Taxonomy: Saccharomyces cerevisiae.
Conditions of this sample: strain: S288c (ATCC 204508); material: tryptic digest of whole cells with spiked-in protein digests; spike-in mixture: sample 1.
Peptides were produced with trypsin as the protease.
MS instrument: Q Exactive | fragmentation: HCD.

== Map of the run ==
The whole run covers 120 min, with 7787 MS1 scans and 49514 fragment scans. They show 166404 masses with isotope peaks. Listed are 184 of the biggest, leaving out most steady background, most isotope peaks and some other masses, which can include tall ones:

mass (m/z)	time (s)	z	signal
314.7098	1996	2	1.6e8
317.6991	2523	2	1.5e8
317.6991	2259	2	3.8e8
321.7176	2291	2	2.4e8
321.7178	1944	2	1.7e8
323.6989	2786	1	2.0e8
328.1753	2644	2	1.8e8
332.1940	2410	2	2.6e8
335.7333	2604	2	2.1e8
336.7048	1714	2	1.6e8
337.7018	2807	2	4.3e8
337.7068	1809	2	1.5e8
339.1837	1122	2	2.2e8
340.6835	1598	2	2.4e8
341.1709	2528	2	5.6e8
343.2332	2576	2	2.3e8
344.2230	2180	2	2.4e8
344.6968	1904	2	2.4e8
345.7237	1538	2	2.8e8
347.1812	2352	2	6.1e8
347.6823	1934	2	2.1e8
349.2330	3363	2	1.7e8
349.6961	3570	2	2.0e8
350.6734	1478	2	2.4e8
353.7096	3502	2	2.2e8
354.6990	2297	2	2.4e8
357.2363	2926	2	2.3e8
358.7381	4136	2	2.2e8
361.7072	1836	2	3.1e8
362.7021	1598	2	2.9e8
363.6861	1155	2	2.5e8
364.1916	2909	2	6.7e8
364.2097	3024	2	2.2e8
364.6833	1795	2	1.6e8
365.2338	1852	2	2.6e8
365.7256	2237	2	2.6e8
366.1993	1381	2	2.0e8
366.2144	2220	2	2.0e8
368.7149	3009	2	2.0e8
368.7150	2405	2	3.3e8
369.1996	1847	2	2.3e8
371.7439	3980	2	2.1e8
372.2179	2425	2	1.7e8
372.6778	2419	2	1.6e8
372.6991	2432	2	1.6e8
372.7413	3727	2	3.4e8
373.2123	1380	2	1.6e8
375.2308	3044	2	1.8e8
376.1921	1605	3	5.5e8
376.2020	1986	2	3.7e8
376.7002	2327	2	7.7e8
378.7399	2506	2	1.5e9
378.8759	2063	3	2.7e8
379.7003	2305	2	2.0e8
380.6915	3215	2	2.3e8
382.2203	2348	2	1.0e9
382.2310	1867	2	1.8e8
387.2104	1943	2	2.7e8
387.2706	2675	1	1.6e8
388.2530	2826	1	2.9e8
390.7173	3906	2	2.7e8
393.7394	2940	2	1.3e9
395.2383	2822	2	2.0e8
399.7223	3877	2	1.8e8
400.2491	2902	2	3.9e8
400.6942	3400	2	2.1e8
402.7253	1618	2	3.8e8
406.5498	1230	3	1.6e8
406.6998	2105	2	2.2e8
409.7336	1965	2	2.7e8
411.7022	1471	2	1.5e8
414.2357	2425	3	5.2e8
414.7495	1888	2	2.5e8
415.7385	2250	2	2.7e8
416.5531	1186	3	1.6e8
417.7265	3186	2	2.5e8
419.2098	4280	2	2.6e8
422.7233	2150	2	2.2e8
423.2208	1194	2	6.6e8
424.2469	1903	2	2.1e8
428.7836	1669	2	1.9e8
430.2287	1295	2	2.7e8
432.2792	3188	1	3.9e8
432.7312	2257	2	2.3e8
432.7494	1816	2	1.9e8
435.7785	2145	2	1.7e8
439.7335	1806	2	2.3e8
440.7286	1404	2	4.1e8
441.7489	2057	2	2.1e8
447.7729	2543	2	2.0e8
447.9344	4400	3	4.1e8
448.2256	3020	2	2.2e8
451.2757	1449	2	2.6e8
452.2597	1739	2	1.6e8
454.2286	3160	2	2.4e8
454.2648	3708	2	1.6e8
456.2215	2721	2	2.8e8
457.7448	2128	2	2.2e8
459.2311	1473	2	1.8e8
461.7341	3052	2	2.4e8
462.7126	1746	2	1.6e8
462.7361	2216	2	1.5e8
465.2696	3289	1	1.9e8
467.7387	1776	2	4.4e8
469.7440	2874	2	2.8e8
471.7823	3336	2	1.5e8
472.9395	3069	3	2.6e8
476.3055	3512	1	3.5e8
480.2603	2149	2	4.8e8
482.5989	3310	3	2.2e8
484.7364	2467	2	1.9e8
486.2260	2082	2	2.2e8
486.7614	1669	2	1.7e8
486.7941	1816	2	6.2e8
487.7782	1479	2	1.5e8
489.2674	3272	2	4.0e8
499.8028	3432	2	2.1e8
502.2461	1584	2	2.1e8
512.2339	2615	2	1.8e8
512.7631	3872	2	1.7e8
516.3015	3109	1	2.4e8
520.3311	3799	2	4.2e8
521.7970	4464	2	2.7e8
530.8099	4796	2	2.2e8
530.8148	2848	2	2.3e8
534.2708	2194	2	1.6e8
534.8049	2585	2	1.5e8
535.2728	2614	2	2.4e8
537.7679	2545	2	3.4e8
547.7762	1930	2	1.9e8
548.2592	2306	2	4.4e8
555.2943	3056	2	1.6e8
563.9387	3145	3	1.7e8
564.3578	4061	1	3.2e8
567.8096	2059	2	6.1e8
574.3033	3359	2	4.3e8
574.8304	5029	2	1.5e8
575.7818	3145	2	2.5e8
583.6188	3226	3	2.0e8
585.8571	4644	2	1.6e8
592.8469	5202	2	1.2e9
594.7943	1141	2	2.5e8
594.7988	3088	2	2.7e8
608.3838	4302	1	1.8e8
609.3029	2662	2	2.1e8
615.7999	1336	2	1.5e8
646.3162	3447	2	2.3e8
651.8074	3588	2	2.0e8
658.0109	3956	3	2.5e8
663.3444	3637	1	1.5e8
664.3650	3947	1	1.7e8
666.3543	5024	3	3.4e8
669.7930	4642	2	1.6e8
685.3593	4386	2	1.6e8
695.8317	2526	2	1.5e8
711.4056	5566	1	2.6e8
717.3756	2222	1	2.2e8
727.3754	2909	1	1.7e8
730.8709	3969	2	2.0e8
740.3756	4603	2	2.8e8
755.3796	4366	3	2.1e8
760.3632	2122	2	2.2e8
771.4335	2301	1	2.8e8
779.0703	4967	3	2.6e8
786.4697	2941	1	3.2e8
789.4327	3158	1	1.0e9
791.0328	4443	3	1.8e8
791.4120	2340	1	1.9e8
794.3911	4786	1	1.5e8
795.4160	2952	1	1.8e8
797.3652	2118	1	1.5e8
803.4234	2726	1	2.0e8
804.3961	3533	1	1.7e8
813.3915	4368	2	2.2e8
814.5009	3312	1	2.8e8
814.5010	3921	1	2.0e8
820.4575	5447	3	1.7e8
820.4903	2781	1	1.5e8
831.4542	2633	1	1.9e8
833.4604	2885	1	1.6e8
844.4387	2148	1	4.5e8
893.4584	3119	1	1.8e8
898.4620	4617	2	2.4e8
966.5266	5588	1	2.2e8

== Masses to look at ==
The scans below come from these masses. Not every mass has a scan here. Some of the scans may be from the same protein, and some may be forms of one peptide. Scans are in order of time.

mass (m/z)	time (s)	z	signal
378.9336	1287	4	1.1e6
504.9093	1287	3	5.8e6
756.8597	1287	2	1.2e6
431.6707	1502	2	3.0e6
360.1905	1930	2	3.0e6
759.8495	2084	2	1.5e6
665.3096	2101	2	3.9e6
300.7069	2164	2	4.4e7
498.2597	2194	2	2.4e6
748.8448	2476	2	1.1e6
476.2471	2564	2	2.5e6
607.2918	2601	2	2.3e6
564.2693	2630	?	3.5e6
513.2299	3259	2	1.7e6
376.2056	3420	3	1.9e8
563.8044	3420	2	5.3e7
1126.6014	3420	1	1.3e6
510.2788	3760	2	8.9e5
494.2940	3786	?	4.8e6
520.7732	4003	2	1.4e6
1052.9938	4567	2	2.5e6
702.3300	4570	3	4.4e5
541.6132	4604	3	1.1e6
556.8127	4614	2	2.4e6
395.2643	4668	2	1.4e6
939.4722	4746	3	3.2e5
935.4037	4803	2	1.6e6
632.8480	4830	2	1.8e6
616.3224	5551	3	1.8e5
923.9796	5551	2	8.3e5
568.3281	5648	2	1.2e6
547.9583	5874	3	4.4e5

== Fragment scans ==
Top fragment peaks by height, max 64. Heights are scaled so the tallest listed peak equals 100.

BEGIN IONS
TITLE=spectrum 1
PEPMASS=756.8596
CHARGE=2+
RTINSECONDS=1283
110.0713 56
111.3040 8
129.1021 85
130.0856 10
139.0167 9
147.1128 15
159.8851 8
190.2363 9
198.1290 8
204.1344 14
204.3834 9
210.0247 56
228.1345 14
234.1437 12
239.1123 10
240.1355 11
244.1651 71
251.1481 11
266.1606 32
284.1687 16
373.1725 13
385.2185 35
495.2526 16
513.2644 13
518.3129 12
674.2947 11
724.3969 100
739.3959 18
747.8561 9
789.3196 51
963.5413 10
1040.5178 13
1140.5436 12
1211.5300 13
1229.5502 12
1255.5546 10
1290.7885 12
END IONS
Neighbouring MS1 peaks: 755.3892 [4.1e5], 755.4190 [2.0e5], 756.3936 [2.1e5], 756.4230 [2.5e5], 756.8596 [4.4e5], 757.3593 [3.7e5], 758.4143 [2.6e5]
Call: KEDTAEDPEITHK
Conf.: 0.99
Lower-ranked matches: nothing close
Assigned peaks:
110.0713: H immonium
129.1021: y1-H2O
130.0856: y1-NH3
147.1128: y1
239.1123: int TH
240.1355: b2-H2O
266.1606: y2-H2O
284.1687: y2
373.1725: b3
385.2185: y3
674.2947: b6
724.3969: y6
747.8561: p-H2O++
789.3196: b7
1140.5436: y10
1211.5300: b11-H2O
1229.5502: b11

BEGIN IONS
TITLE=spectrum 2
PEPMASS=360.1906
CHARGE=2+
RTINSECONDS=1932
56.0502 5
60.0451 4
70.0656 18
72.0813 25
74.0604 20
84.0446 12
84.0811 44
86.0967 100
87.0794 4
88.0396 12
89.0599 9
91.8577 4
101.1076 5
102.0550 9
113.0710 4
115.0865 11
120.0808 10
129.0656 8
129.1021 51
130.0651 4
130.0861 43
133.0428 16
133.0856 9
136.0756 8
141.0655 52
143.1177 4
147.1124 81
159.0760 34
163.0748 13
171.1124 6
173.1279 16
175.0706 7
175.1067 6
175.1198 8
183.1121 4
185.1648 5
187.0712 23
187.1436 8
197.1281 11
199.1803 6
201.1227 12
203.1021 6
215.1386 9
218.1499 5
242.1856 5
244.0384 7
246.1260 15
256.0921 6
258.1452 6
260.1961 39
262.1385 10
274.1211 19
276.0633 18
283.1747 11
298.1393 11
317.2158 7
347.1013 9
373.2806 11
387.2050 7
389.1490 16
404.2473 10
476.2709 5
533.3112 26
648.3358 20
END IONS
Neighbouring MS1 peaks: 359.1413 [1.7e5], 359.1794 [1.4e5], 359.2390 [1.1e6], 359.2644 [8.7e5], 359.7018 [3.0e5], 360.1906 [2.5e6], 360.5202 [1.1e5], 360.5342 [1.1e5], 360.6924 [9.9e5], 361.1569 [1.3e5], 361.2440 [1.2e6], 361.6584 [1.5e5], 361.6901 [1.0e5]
Call: no reliable match

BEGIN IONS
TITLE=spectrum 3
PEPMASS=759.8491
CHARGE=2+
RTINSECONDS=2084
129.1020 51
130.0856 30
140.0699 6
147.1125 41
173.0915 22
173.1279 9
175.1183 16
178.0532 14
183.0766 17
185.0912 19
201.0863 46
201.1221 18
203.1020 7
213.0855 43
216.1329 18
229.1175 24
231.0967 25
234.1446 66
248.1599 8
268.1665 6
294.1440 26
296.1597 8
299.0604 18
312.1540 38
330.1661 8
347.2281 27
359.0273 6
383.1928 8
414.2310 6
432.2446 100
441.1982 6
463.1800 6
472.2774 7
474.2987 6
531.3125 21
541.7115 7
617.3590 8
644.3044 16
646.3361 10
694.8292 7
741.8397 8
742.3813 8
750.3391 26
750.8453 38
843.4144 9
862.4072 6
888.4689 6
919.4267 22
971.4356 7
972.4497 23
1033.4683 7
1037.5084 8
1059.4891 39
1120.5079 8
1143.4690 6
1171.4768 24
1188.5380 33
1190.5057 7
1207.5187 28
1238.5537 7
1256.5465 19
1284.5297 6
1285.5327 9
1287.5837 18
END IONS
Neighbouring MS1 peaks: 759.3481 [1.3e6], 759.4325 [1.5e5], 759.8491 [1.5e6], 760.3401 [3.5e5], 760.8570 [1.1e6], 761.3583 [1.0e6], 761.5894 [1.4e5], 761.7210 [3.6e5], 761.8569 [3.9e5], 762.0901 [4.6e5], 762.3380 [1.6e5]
Call: EATSPNGTN(deam)DVPSTK
Conf.: 0.95
Lower-ranked matches: nothing close
Assigned peaks:
129.1020: y1-H2O
130.0856: y1-NH3
147.1125: y1
173.0915: a2
183.0766: b2-H2O
201.0863: b2
248.1599: y2
312.1540: int DVP
414.2310: y4-H2O
432.2446: y4
531.3125: y5
646.3361: y6
750.8453: p-H2O++
862.4072: y8
919.4267: y9
1033.4683: y10

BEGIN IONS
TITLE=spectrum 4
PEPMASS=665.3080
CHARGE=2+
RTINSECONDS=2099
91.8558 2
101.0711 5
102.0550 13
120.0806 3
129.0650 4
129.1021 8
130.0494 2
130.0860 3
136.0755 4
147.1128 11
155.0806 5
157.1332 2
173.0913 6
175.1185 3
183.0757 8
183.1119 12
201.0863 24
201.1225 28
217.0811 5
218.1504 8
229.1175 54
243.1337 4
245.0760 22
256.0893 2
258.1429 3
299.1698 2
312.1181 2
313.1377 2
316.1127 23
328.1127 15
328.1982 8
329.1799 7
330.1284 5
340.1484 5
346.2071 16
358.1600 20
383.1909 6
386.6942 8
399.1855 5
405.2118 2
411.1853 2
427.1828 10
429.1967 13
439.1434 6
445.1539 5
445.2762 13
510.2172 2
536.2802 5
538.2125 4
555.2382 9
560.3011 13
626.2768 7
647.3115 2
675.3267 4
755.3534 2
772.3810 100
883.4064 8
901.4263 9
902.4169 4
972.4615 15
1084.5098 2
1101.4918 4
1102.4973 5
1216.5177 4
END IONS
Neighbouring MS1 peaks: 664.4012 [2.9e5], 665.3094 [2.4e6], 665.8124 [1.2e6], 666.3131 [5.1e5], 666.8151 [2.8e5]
Call: LDEAEPDDVQAK
Conf.: 0.99
Lower-ranked matches: nothing close
Assigned peaks:
101.0711: Q immonium
102.0550: E immonium
129.1021: y1-H2O
130.0860: y1-NH3
147.1128: y1
173.0913: int EA-CO
183.0757: int EA-H2O
201.0863: int EA
201.1225: a2
217.0811: int DE-CO
218.1504: y2
229.1175: b2
245.0760: int DE
299.1698: int VQA
312.1181: int EAE-H2O
316.1127: int DEA
328.1127: int PDD
328.1982: y3-H2O
329.1799: y3-NH3
330.1284: int EAE
340.1484: b3-H2O
346.2071: y3
358.1600: b3
386.6942: y7++
411.1853: b4-H2O
427.1828: int EAEP
429.1967: b4
445.1539: int DEAE
445.2762: y4
555.2382: int PDDVQ
560.3011: y5
626.2768: int PDDVQA
675.3267: y6
755.3534: y7-NH3
772.3810: y7
883.4064: y8-H2O
901.4263: y8
972.4615: y9
1101.4918: y10
1102.4973: y10 isotope
1216.5177: y11

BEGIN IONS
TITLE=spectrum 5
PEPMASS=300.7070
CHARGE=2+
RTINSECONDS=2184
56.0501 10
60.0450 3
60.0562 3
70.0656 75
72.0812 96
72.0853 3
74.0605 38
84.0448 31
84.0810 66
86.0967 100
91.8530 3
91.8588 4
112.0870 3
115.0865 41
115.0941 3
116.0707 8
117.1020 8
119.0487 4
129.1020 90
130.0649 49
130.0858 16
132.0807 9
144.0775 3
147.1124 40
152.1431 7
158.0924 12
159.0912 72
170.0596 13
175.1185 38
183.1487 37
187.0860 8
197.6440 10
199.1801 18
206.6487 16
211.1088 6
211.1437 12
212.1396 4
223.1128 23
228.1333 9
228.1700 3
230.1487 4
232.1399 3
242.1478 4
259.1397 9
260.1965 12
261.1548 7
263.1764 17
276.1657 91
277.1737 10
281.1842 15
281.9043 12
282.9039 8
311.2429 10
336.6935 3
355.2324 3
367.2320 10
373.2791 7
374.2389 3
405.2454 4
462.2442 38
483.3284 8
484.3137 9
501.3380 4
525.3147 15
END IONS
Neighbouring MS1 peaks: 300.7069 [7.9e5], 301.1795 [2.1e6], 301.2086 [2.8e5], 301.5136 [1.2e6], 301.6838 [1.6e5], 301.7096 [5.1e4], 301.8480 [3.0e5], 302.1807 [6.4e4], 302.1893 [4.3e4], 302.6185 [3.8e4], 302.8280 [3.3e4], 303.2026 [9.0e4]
Call: unknown

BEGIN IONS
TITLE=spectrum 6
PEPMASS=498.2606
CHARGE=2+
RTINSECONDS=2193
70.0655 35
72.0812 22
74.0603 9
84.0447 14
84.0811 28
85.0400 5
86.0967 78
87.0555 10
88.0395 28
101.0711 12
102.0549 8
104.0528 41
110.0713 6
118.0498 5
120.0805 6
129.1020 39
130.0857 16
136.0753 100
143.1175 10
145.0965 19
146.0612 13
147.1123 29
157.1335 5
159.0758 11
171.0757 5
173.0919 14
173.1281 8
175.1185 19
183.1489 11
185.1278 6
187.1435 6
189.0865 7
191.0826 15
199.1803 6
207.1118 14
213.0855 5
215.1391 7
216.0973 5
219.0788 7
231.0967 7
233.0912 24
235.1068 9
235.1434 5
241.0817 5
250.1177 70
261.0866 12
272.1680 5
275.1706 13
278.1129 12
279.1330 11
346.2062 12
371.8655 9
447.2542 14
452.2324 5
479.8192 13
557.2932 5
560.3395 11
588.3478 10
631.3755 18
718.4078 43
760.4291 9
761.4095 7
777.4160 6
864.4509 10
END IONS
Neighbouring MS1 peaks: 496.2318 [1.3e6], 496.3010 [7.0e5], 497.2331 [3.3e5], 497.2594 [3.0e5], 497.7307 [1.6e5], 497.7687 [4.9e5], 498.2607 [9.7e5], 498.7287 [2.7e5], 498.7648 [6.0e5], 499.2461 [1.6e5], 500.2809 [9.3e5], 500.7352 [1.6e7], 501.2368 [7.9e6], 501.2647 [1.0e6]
Call: NYSALTAGAK
Conf.: 0.99
Lower-ranked matches: nothing close
Assigned peaks:
74.0603: T immonium
84.0811: K-NH3 immonium
86.0967: L/I immonium
87.0555: a1
129.1020: y1-H2O
130.0857: y1-NH3
136.0753: Y immonium
145.0965: int TA-CO
147.1123: y1
157.1335: int AL-CO
159.0758: int SA
173.0919: int TA
185.1278: int AL
187.1435: int LT-CO
215.1391: int LT
250.1177: a2
261.0866: b2-NH3
275.1706: y3
278.1129: b2
346.2062: y4
447.2542: y5
560.3395: y6
631.3755: y7
718.4078: y8
864.4509: y9-NH3

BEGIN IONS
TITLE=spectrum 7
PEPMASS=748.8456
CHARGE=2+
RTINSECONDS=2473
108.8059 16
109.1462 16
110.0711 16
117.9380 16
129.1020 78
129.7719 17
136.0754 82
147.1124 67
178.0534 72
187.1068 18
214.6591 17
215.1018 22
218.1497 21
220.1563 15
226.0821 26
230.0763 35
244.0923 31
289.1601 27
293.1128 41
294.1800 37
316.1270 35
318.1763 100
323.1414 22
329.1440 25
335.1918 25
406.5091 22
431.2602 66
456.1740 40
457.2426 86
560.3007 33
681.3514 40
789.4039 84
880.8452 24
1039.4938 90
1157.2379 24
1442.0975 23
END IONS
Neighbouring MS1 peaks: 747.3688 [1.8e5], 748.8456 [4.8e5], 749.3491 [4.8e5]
Call: VDNESYTQEINGK
Conf.: 0.99
Lower-ranked matches: nothing close
Assigned peaks:
129.1020: y1-H2O
136.0754: Y immonium
147.1124: y1
187.1068: a2
215.1018: b2
226.0821: int NE-H2O
230.0763: int DN
244.0923: int NE
318.1763: y3
329.1440: b3
431.2602: y4
560.3007: y5
789.4039: y7
1039.4938: y9

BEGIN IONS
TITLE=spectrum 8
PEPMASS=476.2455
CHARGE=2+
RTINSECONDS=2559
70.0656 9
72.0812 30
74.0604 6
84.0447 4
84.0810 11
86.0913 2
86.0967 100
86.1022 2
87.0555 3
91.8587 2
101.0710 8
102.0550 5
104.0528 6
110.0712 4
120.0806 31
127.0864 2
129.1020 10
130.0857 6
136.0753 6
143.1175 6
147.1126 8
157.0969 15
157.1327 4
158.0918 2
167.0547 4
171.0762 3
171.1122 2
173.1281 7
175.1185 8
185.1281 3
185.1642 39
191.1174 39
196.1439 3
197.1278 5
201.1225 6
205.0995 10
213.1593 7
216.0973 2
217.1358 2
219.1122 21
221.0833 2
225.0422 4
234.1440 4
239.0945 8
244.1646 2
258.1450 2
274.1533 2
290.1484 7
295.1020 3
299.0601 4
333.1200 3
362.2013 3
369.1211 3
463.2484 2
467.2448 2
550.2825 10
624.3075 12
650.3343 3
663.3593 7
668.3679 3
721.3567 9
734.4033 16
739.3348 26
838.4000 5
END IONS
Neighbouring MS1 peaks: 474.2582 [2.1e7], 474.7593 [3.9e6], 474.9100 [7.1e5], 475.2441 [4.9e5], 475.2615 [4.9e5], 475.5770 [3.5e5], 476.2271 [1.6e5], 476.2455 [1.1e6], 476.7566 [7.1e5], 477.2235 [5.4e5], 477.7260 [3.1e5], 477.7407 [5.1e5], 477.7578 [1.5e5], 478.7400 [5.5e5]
Call: IVDFTNSR
Conf.: 0.40
Lower-ranked matches: nothing close
Assigned peaks:
72.0812: V immonium
74.0604: T immonium
86.0967: L/I immonium
87.0555: N immonium
120.0806: F immonium
158.0918: y1-NH3
175.1185: y1
185.1642: a2
213.1593: b2
216.0973: int TN
467.2448: p-H2O++
624.3075: y5
739.3348: y6
838.4000: y7

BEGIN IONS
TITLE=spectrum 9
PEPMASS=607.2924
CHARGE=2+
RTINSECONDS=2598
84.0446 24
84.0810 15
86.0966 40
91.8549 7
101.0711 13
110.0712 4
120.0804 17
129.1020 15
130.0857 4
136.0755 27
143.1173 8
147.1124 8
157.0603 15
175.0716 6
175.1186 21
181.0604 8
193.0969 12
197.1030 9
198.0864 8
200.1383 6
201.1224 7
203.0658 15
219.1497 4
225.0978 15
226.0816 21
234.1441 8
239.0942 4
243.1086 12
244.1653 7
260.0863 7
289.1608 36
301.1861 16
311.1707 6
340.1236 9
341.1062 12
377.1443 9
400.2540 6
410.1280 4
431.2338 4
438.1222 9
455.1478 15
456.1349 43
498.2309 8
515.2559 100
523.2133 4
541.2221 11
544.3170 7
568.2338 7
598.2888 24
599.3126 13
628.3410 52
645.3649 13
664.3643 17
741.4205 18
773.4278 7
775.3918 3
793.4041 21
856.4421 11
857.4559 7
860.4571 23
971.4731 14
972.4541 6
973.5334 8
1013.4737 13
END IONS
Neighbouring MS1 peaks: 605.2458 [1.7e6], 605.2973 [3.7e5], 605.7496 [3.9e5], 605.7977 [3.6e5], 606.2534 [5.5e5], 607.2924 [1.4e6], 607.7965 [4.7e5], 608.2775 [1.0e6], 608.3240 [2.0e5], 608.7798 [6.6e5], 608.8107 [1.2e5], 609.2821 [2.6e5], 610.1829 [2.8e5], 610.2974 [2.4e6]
Call: QNDDILPENR
Conf.: 0.99
Lower-ranked matches: nothing close
Assigned peaks:
84.0446: E-H2O immonium
86.0966: L/I immonium
101.0711: a1
175.1186: y1
225.0978: b2-H2O
226.0816: b2-NH3
243.1086: b2
289.1608: y2
340.1236: b3-H2O
341.1062: b3-NH3
455.1478: b4-H2O
456.1349: b4-NH3
498.2309: y4-NH3
515.2559: y4
568.2338: b5-H2O
598.2888: p-H2O++
628.3410: y5
741.4205: y6
856.4421: y7
971.4731: y8

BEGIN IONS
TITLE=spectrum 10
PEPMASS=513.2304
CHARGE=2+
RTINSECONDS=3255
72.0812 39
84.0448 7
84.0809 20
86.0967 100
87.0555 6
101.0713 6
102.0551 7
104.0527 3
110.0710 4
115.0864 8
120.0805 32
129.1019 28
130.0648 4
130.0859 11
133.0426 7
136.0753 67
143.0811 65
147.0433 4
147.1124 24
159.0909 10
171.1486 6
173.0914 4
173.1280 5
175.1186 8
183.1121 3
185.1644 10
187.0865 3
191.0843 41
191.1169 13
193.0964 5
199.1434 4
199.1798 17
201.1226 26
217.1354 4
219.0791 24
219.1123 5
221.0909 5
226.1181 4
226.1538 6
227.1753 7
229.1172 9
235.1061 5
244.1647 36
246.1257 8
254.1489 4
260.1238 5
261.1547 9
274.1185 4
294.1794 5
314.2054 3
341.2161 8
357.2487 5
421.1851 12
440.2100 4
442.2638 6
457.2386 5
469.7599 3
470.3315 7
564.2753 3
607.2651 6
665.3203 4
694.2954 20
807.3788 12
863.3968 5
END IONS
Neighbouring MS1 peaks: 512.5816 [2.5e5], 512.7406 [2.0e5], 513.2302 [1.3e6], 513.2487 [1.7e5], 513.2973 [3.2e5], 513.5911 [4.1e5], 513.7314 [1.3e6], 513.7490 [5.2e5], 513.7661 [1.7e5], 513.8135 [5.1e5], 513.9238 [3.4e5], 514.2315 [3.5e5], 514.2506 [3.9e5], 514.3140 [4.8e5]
Call: SMISWC(cam)NK
Conf.: 0.99
Lower-ranked matches: nothing close
Assigned peaks:
84.0809: K-NH3 immonium
86.0967: L/I immonium
87.0555: N immonium
104.0527: M immonium
129.1019: y1-H2O
130.0859: y1-NH3
133.0426: C(cam) immonium
147.1124: y1
159.0909: W immonium
191.0843: a2
219.0791: b2
261.1547: y2
421.1851: y3
607.2651: y4
694.2954: y5
807.3788: y6

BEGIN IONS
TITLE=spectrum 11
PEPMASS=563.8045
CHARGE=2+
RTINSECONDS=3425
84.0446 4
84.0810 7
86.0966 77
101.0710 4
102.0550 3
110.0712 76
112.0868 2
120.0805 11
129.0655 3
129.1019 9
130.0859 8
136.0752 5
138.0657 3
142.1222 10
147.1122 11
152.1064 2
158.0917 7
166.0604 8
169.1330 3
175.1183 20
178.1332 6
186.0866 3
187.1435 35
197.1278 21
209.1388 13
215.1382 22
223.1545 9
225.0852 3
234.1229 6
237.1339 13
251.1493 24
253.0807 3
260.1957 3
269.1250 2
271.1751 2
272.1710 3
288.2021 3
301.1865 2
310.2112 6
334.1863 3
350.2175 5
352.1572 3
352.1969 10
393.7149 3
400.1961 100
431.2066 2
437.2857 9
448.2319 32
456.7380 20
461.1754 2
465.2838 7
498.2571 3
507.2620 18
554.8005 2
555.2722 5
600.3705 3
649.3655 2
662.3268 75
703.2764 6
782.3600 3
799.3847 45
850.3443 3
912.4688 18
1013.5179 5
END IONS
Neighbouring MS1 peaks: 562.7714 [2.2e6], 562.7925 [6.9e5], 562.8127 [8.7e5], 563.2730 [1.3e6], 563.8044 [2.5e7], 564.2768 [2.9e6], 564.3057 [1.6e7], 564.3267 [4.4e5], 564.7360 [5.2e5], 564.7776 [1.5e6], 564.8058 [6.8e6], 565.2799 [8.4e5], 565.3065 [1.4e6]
Call: ITLHVDC(cam)LR
Conf.: 0.99
Lower-ranked matches: nothing close
Assigned peaks:
86.0966: L/I immonium
110.0712: H immonium
112.0868: R-NH3 immonium
158.0917: y1-NH3
175.1183: y1
187.1435: a2
197.1278: b2-H2O
209.1388: int HV-CO
215.1382: b2
223.1545: int LH-CO
237.1339: int HV
251.1493: int LH
271.1751: y2-NH3
288.2021: y2
310.2112: b3-H2O
334.1863: int TLH-H2O
350.2175: int LHV
352.1572: int HVD
352.1969: int TLH
400.1961: y6++
431.2066: y3-NH3
437.2857: a4
448.2319: y3
456.7380: y7++
465.2838: b4
498.2571: y8-H2O++
507.2620: y8++
554.8005: p-H2O++
662.3268: y5
782.3600: y6-NH3
799.3847: y6
912.4688: y7
1013.5179: y8

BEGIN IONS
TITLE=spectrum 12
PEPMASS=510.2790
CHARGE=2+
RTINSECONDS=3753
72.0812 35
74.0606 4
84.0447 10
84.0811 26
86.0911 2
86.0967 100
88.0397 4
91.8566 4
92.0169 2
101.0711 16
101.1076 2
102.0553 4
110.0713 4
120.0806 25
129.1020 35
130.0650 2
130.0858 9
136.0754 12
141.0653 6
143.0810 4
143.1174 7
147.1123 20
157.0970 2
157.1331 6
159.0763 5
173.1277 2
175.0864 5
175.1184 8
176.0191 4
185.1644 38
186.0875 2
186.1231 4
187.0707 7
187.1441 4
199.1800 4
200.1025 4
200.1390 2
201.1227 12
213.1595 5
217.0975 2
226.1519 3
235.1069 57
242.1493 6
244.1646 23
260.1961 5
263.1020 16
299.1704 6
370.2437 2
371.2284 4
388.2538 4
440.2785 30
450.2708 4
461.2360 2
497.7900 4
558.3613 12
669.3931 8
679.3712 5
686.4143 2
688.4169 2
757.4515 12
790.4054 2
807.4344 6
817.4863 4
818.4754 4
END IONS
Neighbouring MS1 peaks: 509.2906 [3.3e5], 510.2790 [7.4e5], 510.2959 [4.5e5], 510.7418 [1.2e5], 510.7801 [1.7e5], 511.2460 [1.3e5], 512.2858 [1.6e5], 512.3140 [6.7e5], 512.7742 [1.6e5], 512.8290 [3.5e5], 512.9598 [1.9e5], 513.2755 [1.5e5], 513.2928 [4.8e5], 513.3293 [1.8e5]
Call: DFAQGIQLK
Conf.: 0.99
Lower-ranked matches: nothing close
Assigned peaks:
84.0447: Q-NH3 immonium
84.0811: K-NH3 immonium
86.0967: L/I immonium
88.0397: a1
101.0711: Q immonium
101.1076: K immonium
120.0806: F immonium
129.1020: y1-H2O
130.0858: y1-NH3
147.1123: y1
186.0875: int QG
200.1025: int AQ
235.1069: a2
242.1493: int IQ
260.1961: y2
263.1020: b2
299.1704: int QGI
370.2437: y3-H2O
371.2284: y3-NH3
388.2538: y3
558.3613: y5
669.3931: y6-NH3
686.4143: y6
757.4515: y7

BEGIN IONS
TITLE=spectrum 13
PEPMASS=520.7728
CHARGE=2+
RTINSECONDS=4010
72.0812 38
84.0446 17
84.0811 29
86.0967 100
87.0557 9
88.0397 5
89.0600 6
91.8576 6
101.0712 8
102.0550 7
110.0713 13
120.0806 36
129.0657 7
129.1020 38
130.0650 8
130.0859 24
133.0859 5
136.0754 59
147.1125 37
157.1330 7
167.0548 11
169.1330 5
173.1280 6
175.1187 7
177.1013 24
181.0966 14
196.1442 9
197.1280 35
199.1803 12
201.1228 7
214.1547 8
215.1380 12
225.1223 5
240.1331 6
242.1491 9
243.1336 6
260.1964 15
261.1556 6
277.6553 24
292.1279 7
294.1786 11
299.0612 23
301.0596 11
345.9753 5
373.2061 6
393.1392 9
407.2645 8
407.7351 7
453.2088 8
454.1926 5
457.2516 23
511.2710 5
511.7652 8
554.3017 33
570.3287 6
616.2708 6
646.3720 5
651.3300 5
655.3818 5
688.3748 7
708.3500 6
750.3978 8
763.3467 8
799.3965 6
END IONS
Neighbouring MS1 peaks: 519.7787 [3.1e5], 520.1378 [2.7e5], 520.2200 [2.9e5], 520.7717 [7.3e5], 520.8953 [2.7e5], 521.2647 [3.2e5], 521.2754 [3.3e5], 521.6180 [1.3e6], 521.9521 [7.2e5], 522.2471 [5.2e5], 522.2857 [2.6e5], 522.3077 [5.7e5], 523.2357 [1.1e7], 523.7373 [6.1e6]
Call: QLNDYFLK
Conf.: 0.99
Lower-ranked matches: nothing close
Assigned peaks:
84.0446: Q-NH3 immonium
84.0811: K-NH3 immonium
86.0967: L/I immonium
87.0557: N immonium
88.0397: D immonium
101.0712: a1
120.0806: F immonium
129.1020: y1-H2O
130.0859: y1-NH3
136.0754: Y immonium
147.1125: y1
214.1547: a2
225.1223: b2-NH3
242.1491: b2
260.1964: y2
393.1392: int NDY
407.2645: y3
453.2088: b4-H2O
454.1926: b4-NH3
511.7652: p-H2O++
570.3287: y4
616.2708: b5-H2O
763.3467: b6-H2O
799.3965: y6

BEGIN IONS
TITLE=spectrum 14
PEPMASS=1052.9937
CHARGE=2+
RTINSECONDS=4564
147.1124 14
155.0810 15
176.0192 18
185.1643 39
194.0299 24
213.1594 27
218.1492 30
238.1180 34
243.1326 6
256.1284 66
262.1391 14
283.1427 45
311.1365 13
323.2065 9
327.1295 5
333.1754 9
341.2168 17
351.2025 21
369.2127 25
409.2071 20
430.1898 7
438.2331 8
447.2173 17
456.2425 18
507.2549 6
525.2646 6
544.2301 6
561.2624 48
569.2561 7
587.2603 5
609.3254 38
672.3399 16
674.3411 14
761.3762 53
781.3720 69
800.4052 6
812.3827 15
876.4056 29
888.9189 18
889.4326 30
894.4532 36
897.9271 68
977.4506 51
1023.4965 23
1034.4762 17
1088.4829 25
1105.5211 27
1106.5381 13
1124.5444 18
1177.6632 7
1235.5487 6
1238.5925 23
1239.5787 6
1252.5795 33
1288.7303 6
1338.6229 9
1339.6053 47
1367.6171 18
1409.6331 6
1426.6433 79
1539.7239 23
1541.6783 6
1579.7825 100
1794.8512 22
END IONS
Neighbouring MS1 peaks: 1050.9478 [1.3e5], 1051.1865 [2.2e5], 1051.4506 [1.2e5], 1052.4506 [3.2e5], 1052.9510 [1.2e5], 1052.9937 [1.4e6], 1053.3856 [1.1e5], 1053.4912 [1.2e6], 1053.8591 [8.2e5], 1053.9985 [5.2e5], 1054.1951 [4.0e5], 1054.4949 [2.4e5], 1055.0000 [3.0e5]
Call: FYPGTLSSFQTDSINNDAK
Conf.: 0.99
Lower-ranked matches: nothing close
Assigned peaks:
147.1124: y1
155.0810: int PG
218.1492: y2
238.1180: int PGT-H2O
256.1284: int PGT
283.1427: a2
311.1365: b2
333.1754: y3
369.2127: int PGTL
430.1898: y4-NH3
447.2173: y4
456.2425: int PGTLS
544.2301: y5-NH3
561.2624: y5
674.3411: y6
761.3762: y7
812.3827: y15-NH3++
876.4056: y8
888.9189: y17-H2O++
897.9271: y17++
977.4506: y9
1088.4829: y10-NH3
1105.5211: y10
1235.5487: y11-NH3
1252.5795: y11
1339.6053: y12
1409.6331: y13-NH3
1426.6433: y13
1539.7239: y14
1794.8512: y17

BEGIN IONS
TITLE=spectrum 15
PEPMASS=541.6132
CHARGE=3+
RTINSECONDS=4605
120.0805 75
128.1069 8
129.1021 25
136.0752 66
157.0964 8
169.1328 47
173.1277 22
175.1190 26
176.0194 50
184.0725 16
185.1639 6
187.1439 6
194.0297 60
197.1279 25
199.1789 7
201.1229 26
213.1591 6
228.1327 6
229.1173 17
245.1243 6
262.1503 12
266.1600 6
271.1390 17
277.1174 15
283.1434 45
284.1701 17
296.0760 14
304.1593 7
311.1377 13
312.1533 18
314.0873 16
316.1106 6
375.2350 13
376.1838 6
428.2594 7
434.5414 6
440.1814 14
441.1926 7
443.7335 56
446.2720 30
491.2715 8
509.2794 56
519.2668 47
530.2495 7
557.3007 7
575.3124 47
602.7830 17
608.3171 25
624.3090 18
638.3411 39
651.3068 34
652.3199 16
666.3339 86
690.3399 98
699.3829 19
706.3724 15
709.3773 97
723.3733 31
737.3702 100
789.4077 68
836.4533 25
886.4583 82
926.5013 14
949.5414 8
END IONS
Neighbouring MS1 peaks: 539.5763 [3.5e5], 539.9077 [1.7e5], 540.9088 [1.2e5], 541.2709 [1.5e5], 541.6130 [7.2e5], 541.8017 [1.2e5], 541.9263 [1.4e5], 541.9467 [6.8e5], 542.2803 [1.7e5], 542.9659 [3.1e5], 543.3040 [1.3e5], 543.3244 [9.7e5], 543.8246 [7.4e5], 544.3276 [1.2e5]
Call: RFGSGFAPLDEALSR
Conf.: 0.98
Lower-ranked matches: nothing close
Assigned peaks:
120.0805: F immonium
175.1190: y1
245.1243: y2-NH3
262.1503: y2
375.2350: y3
428.2594: y4-H2O
446.2720: y4
557.3007: y5-H2O
575.3124: y5
652.3199: b6
690.3399: y6

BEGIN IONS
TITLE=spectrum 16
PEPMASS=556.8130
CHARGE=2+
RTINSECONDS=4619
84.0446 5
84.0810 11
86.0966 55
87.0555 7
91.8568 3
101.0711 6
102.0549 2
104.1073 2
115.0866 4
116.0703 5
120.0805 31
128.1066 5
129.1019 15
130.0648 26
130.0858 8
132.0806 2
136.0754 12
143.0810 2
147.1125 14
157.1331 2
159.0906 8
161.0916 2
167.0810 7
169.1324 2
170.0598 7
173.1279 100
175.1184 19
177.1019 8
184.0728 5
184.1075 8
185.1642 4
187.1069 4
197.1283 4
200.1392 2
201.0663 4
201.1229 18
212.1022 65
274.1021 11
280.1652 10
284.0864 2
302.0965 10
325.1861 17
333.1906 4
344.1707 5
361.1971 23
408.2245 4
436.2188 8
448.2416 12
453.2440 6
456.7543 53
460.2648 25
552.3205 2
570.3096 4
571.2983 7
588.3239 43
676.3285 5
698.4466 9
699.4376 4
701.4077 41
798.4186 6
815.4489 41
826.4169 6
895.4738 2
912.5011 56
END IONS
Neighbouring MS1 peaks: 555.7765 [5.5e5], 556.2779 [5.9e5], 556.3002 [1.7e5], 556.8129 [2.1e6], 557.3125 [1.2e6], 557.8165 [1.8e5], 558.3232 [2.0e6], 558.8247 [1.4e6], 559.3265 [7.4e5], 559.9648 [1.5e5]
Call: SLPNIQVWR
Conf.: 0.99
Lower-ranked matches: nothing close
Assigned peaks:
84.0446: Q-NH3 immonium
86.0966: L/I immonium
87.0555: N immonium
101.0711: Q immonium
159.0906: W immonium
173.1279: a2
175.1184: y1
184.1075: int PN-CO
201.1229: b2
212.1022: int PN
280.1652: b3-H2O
325.1861: int LPN
344.1707: y2-NH3
361.1971: y2
408.2245: y6++
448.2416: y7-NH3++
453.2440: int PNIQ
456.7543: y7++
460.2648: y3
570.3096: y4-H2O
571.2983: y4-NH3
588.3239: y4
701.4077: y5
798.4186: y6-NH3
815.4489: y6
895.4738: y7-NH3
912.5011: y7

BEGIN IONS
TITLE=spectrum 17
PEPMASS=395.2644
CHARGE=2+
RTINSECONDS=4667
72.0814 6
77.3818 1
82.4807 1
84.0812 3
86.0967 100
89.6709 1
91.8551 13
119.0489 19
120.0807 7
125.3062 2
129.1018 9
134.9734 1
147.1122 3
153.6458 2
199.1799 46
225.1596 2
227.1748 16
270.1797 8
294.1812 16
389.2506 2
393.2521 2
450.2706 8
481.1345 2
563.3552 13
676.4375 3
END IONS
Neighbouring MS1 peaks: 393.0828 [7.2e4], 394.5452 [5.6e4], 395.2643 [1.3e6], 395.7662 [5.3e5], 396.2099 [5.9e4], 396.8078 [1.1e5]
Call: LLIGVFK
Conf.: 0.99
Lower-ranked matches: nothing close
Assigned peaks:
72.0814: V immonium
84.0812: K-NH3 immonium
86.0967: L/I immonium
120.0807: F immonium
129.1018: y1-H2O
147.1122: y1
199.1799: a2
227.1748: b2
270.1797: int IGV
294.1812: y2
393.2521: y3
450.2706: y4
563.3552: y5
676.4375: y6

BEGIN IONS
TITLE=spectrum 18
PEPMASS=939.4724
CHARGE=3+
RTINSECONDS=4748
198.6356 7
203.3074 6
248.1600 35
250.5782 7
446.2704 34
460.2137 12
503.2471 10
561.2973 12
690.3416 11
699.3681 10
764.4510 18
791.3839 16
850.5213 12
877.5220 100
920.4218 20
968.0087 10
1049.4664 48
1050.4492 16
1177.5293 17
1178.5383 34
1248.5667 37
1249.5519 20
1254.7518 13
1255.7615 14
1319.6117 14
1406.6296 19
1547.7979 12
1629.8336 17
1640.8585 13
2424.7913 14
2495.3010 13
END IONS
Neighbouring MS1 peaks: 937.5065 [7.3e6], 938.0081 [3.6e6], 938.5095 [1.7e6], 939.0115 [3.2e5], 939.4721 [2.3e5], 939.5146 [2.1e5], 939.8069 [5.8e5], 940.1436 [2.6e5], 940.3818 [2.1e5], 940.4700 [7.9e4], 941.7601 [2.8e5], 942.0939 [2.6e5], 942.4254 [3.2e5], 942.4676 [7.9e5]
Call: VSPRPNLLPTTSFSAAQEETEDSALR
Conf.: 0.90
Lower-ranked matches: nothing close
Assigned peaks:
446.2704: y4
561.2973: y5
690.3416: y6
764.4510: b7
791.3839: y7
877.5220: b8
920.4218: y8
1049.4664: y9
1177.5293: y10
1248.5667: y11
1319.6117: y12
1406.6296: y13

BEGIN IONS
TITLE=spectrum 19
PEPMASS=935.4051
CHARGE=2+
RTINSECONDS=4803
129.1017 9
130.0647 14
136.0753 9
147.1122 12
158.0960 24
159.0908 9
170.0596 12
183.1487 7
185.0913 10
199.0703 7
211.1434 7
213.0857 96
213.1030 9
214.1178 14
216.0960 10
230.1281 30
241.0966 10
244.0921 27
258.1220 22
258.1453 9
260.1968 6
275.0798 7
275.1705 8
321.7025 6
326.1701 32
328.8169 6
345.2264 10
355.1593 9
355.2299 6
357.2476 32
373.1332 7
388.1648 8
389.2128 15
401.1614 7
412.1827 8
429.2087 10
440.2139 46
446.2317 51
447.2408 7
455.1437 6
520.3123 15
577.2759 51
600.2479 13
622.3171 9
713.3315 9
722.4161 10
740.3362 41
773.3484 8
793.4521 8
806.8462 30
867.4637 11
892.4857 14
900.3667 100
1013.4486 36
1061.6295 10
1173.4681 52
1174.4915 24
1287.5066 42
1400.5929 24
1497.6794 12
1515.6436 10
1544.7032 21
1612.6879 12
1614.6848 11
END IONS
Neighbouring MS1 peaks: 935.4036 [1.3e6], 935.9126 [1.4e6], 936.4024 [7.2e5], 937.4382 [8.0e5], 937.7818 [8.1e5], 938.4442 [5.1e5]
Call: WAPDLNC(cam)IC(cam)YMGNQK
Conf.: 0.99
Lower-ranked matches: nothing close
Assigned peaks:
129.1017: y1-H2O
136.0753: Y immonium
147.1122: y1
159.0908: W immonium
185.0913: int PD-CO
213.0857: int PD
230.1281: a2
258.1220: b2
258.1453: y2-NH3
275.0798: int NC(cam)
275.1705: y2
326.1701: int PDL
388.1648: int LNC(cam)
389.2128: y3
429.2087: y4-NH3
440.2139: int PDLN
446.2317: y4
577.2759: y5
740.3362: y6
806.8462: y13++
900.3667: y7
1013.4486: y8
1173.4681: y9
1400.5929: y11
1515.6436: y12
1612.6879: y13

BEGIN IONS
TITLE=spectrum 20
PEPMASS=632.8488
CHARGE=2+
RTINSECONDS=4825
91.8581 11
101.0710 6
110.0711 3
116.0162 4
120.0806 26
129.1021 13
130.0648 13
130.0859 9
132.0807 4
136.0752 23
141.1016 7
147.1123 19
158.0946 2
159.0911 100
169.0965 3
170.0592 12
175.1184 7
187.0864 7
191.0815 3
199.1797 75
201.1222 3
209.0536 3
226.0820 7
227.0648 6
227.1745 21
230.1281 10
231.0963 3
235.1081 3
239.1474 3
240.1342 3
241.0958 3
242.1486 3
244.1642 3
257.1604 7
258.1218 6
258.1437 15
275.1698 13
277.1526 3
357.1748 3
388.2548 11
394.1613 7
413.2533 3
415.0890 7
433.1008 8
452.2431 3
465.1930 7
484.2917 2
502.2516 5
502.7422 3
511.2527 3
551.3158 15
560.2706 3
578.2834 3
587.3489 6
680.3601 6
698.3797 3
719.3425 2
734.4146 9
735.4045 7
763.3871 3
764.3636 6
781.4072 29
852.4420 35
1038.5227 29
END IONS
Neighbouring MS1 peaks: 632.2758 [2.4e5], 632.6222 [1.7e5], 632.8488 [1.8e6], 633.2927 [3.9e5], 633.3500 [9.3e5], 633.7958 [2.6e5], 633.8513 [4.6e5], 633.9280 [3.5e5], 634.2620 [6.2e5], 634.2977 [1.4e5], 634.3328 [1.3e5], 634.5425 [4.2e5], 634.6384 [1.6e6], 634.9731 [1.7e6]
Call: LLWATEYIQK
Conf.: 0.99
Lower-ranked matches: nothing close
Assigned peaks:
101.0710: Q immonium
129.1021: y1-H2O
130.0859: y1-NH3
136.0752: Y immonium
147.1123: y1
159.0911: W immonium
199.1797: a2
227.1745: b2
230.1281: int WA-CO
231.0963: int TE
242.1486: int IQ
257.1604: y2-H2O
258.1218: int WA
258.1437: y2-NH3
275.1698: y2
277.1526: int YI
388.2548: y3
394.1613: int TEY
413.2533: b3
465.1930: int ATEY
484.2917: b4
511.2527: y8-NH3++
551.3158: y4
680.3601: y5
781.4072: y6
852.4420: y7
1038.5227: y8

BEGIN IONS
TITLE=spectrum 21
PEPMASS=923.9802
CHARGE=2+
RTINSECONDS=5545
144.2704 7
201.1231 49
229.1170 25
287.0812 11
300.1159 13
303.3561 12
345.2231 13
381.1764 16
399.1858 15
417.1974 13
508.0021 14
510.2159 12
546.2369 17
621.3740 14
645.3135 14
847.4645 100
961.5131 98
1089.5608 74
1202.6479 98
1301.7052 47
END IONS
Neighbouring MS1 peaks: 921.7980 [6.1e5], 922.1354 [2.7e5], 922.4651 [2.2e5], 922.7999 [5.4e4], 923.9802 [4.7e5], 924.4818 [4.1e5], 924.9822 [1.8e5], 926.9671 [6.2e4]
Call: DISTEVLQNPELYGLR
Conf.: 0.99
Lower-ranked matches: nothing close
Assigned peaks:
201.1231: a2
229.1170: b2
345.2231: y3
399.1858: b4-H2O
417.1974: b4
546.2369: b5
621.3740: y5
645.3135: b6
847.4645: y7
961.5131: y8
1089.5608: y9
1202.6479: y10
1301.7052: y11

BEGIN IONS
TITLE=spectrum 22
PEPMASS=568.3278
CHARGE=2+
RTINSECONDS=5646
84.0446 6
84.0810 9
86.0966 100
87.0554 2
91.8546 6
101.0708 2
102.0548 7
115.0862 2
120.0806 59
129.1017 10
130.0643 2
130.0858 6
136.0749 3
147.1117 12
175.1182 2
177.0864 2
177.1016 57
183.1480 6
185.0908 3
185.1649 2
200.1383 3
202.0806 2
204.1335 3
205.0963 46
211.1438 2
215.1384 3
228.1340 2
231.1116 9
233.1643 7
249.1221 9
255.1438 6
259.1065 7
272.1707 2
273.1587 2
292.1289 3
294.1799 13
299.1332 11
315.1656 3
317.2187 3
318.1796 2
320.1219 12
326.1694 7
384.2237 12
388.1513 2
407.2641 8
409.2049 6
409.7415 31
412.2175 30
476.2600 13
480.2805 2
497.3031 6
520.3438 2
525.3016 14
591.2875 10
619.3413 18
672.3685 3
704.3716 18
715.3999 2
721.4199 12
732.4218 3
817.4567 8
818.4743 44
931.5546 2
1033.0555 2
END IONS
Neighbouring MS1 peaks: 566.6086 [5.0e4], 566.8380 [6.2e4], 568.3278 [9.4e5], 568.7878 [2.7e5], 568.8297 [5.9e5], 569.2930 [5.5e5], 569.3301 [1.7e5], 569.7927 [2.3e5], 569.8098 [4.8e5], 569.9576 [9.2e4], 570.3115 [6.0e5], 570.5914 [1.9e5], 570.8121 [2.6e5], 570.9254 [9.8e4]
Call: GFLPSNIIFK
Conf.: 0.99
Lower-ranked matches: nothing close
Assigned peaks:
84.0810: K-NH3 immonium
86.0966: L/I immonium
87.0554: N immonium
120.0806: F immonium
129.1017: y1-H2O
130.0858: y1-NH3
147.1117: y1
177.1016: a2
183.1480: int LP-CO
185.0908: int PS
200.1383: int NI-CO
202.0806: int SN
205.0963: b2
211.1438: int LP
228.1340: int NI
294.1799: y2
299.1332: int PSN
315.1656: int SNI
318.1796: b3
407.2641: y3
409.7415: y7++
412.2175: int LPSN
520.3438: y4
525.3016: int PSNII
672.3685: int PSNIIF
721.4199: y6
818.4743: y7
931.5546: y8

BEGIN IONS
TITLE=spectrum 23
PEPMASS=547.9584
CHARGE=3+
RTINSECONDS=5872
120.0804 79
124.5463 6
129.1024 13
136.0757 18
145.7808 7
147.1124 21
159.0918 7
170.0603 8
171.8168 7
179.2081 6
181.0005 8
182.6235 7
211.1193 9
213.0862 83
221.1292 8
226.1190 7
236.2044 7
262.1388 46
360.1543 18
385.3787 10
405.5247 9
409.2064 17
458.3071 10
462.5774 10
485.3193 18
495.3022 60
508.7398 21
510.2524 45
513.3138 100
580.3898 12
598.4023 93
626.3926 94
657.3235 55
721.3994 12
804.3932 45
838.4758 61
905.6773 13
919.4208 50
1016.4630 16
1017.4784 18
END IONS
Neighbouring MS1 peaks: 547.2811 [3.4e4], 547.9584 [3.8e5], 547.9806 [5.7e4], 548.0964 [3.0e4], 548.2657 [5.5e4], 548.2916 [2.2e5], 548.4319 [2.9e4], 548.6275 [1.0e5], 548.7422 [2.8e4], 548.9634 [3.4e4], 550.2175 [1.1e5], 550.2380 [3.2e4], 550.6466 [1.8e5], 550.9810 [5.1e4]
Call: ARVVSLPDFFTFDK
Conf.: 0.99
Lower-ranked matches: nothing close
Assigned peaks:
120.0804: F immonium
129.1024: y1-H2O
147.1124: y1
211.1193: b2-NH3
213.0862: int PD
262.1388: y2
360.1543: int PDF
409.2064: y3
485.3193: a5
495.3022: b5-H2O
508.7398: y8++
510.2524: y4
513.3138: b5
598.4023: a6
626.3926: b6
657.3235: y5
804.3932: y6
838.4758: b8
919.4208: y7
1016.4630: y8

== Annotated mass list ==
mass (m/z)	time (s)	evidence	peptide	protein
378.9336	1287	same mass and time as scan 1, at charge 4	KEDTAEDPEITHK	CPR5
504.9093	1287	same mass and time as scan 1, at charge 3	KEDTAEDPEITHK	CPR5
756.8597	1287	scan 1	KEDTAEDPEITHK	CPR5
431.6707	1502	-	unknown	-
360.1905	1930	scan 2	unknown	-
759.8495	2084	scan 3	EATSPNGTN(deam)DVPSTK	HIS3
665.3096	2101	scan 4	LDEAEPDDVQAK	PEX19
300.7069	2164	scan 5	unknown	-
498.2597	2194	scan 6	NYSALTAGAK	CHD1
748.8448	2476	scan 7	VDNESYTQEINGK	SEC3
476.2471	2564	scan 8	IVDFTNSR (only a guess)	SMF3, if the peptide is right
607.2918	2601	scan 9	QNDDILPENR	EDC3
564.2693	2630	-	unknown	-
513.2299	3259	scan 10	SMISWC(cam)NK	EDC3
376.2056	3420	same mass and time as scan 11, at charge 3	ITLHVDC(cam)LR	HIS3
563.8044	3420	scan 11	ITLHVDC(cam)LR	HIS3
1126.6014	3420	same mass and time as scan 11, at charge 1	ITLHVDC(cam)LR	HIS3
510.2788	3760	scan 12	DFAQGIQLK	NTE1
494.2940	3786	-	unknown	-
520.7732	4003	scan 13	QLNDYFLK	MRPS9
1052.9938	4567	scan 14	FYPGTLSSFQTDSINNDAK	STE2
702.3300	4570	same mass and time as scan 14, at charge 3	FYPGTLSSFQTDSINNDAK	STE2
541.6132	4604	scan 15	RFGSGFAPLDEALSR	HIS3
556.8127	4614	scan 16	SLPNIQVWR	TKL1
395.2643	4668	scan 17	LLIGVFK	CHD1
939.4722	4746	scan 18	VSPRPNLLPTTSFSAAQEETEDSALR	NTE1
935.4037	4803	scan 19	WAPDLNC(cam)IC(cam)YMGNQK	CHD1
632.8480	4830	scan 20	LLWATEYIQK	TFA2
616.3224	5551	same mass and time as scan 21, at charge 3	DISTEVLQNPELYGLR	CHD1
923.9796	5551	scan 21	DISTEVLQNPELYGLR	CHD1
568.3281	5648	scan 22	GFLPSNIIFK	SMF3
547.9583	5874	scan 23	ARVVSLPDFFTFDK	TKL1

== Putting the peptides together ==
- Scans 3, 11 and 15: 3 peptides of Imidazoleglycerol-phosphate dehydratase (HIS3, P06633). These scans cover residues 116-130, 173-181 and 202-216 of its 220 residues.
- Scans 6, 17, 19 and 21: 4 peptides of Chromo domain-containing protein 1 (CHD1, P32657). These scans cover residues 5-20, 447-461, 633-642 and 1183-1189 of its 1468 residues.
- Scans 9 and 10: 2 peptides of Enhancer of mRNA-decapping protein 3 (EDC3, P39998). These scans cover residues 125-134 and 448-455 of its 551 residues.
- Scans 12 and 18: 2 peptides of Lysophospholipase NTE1 (NTE1, Q04958). These scans cover residues 669-694 and 814-822 of its 1679 residues.
- Scans 16 and 23: 2 peptides of Transketolase 1 (TKL1, P23254). These scans cover residues 492-500 and 583-596 of its 680 residues.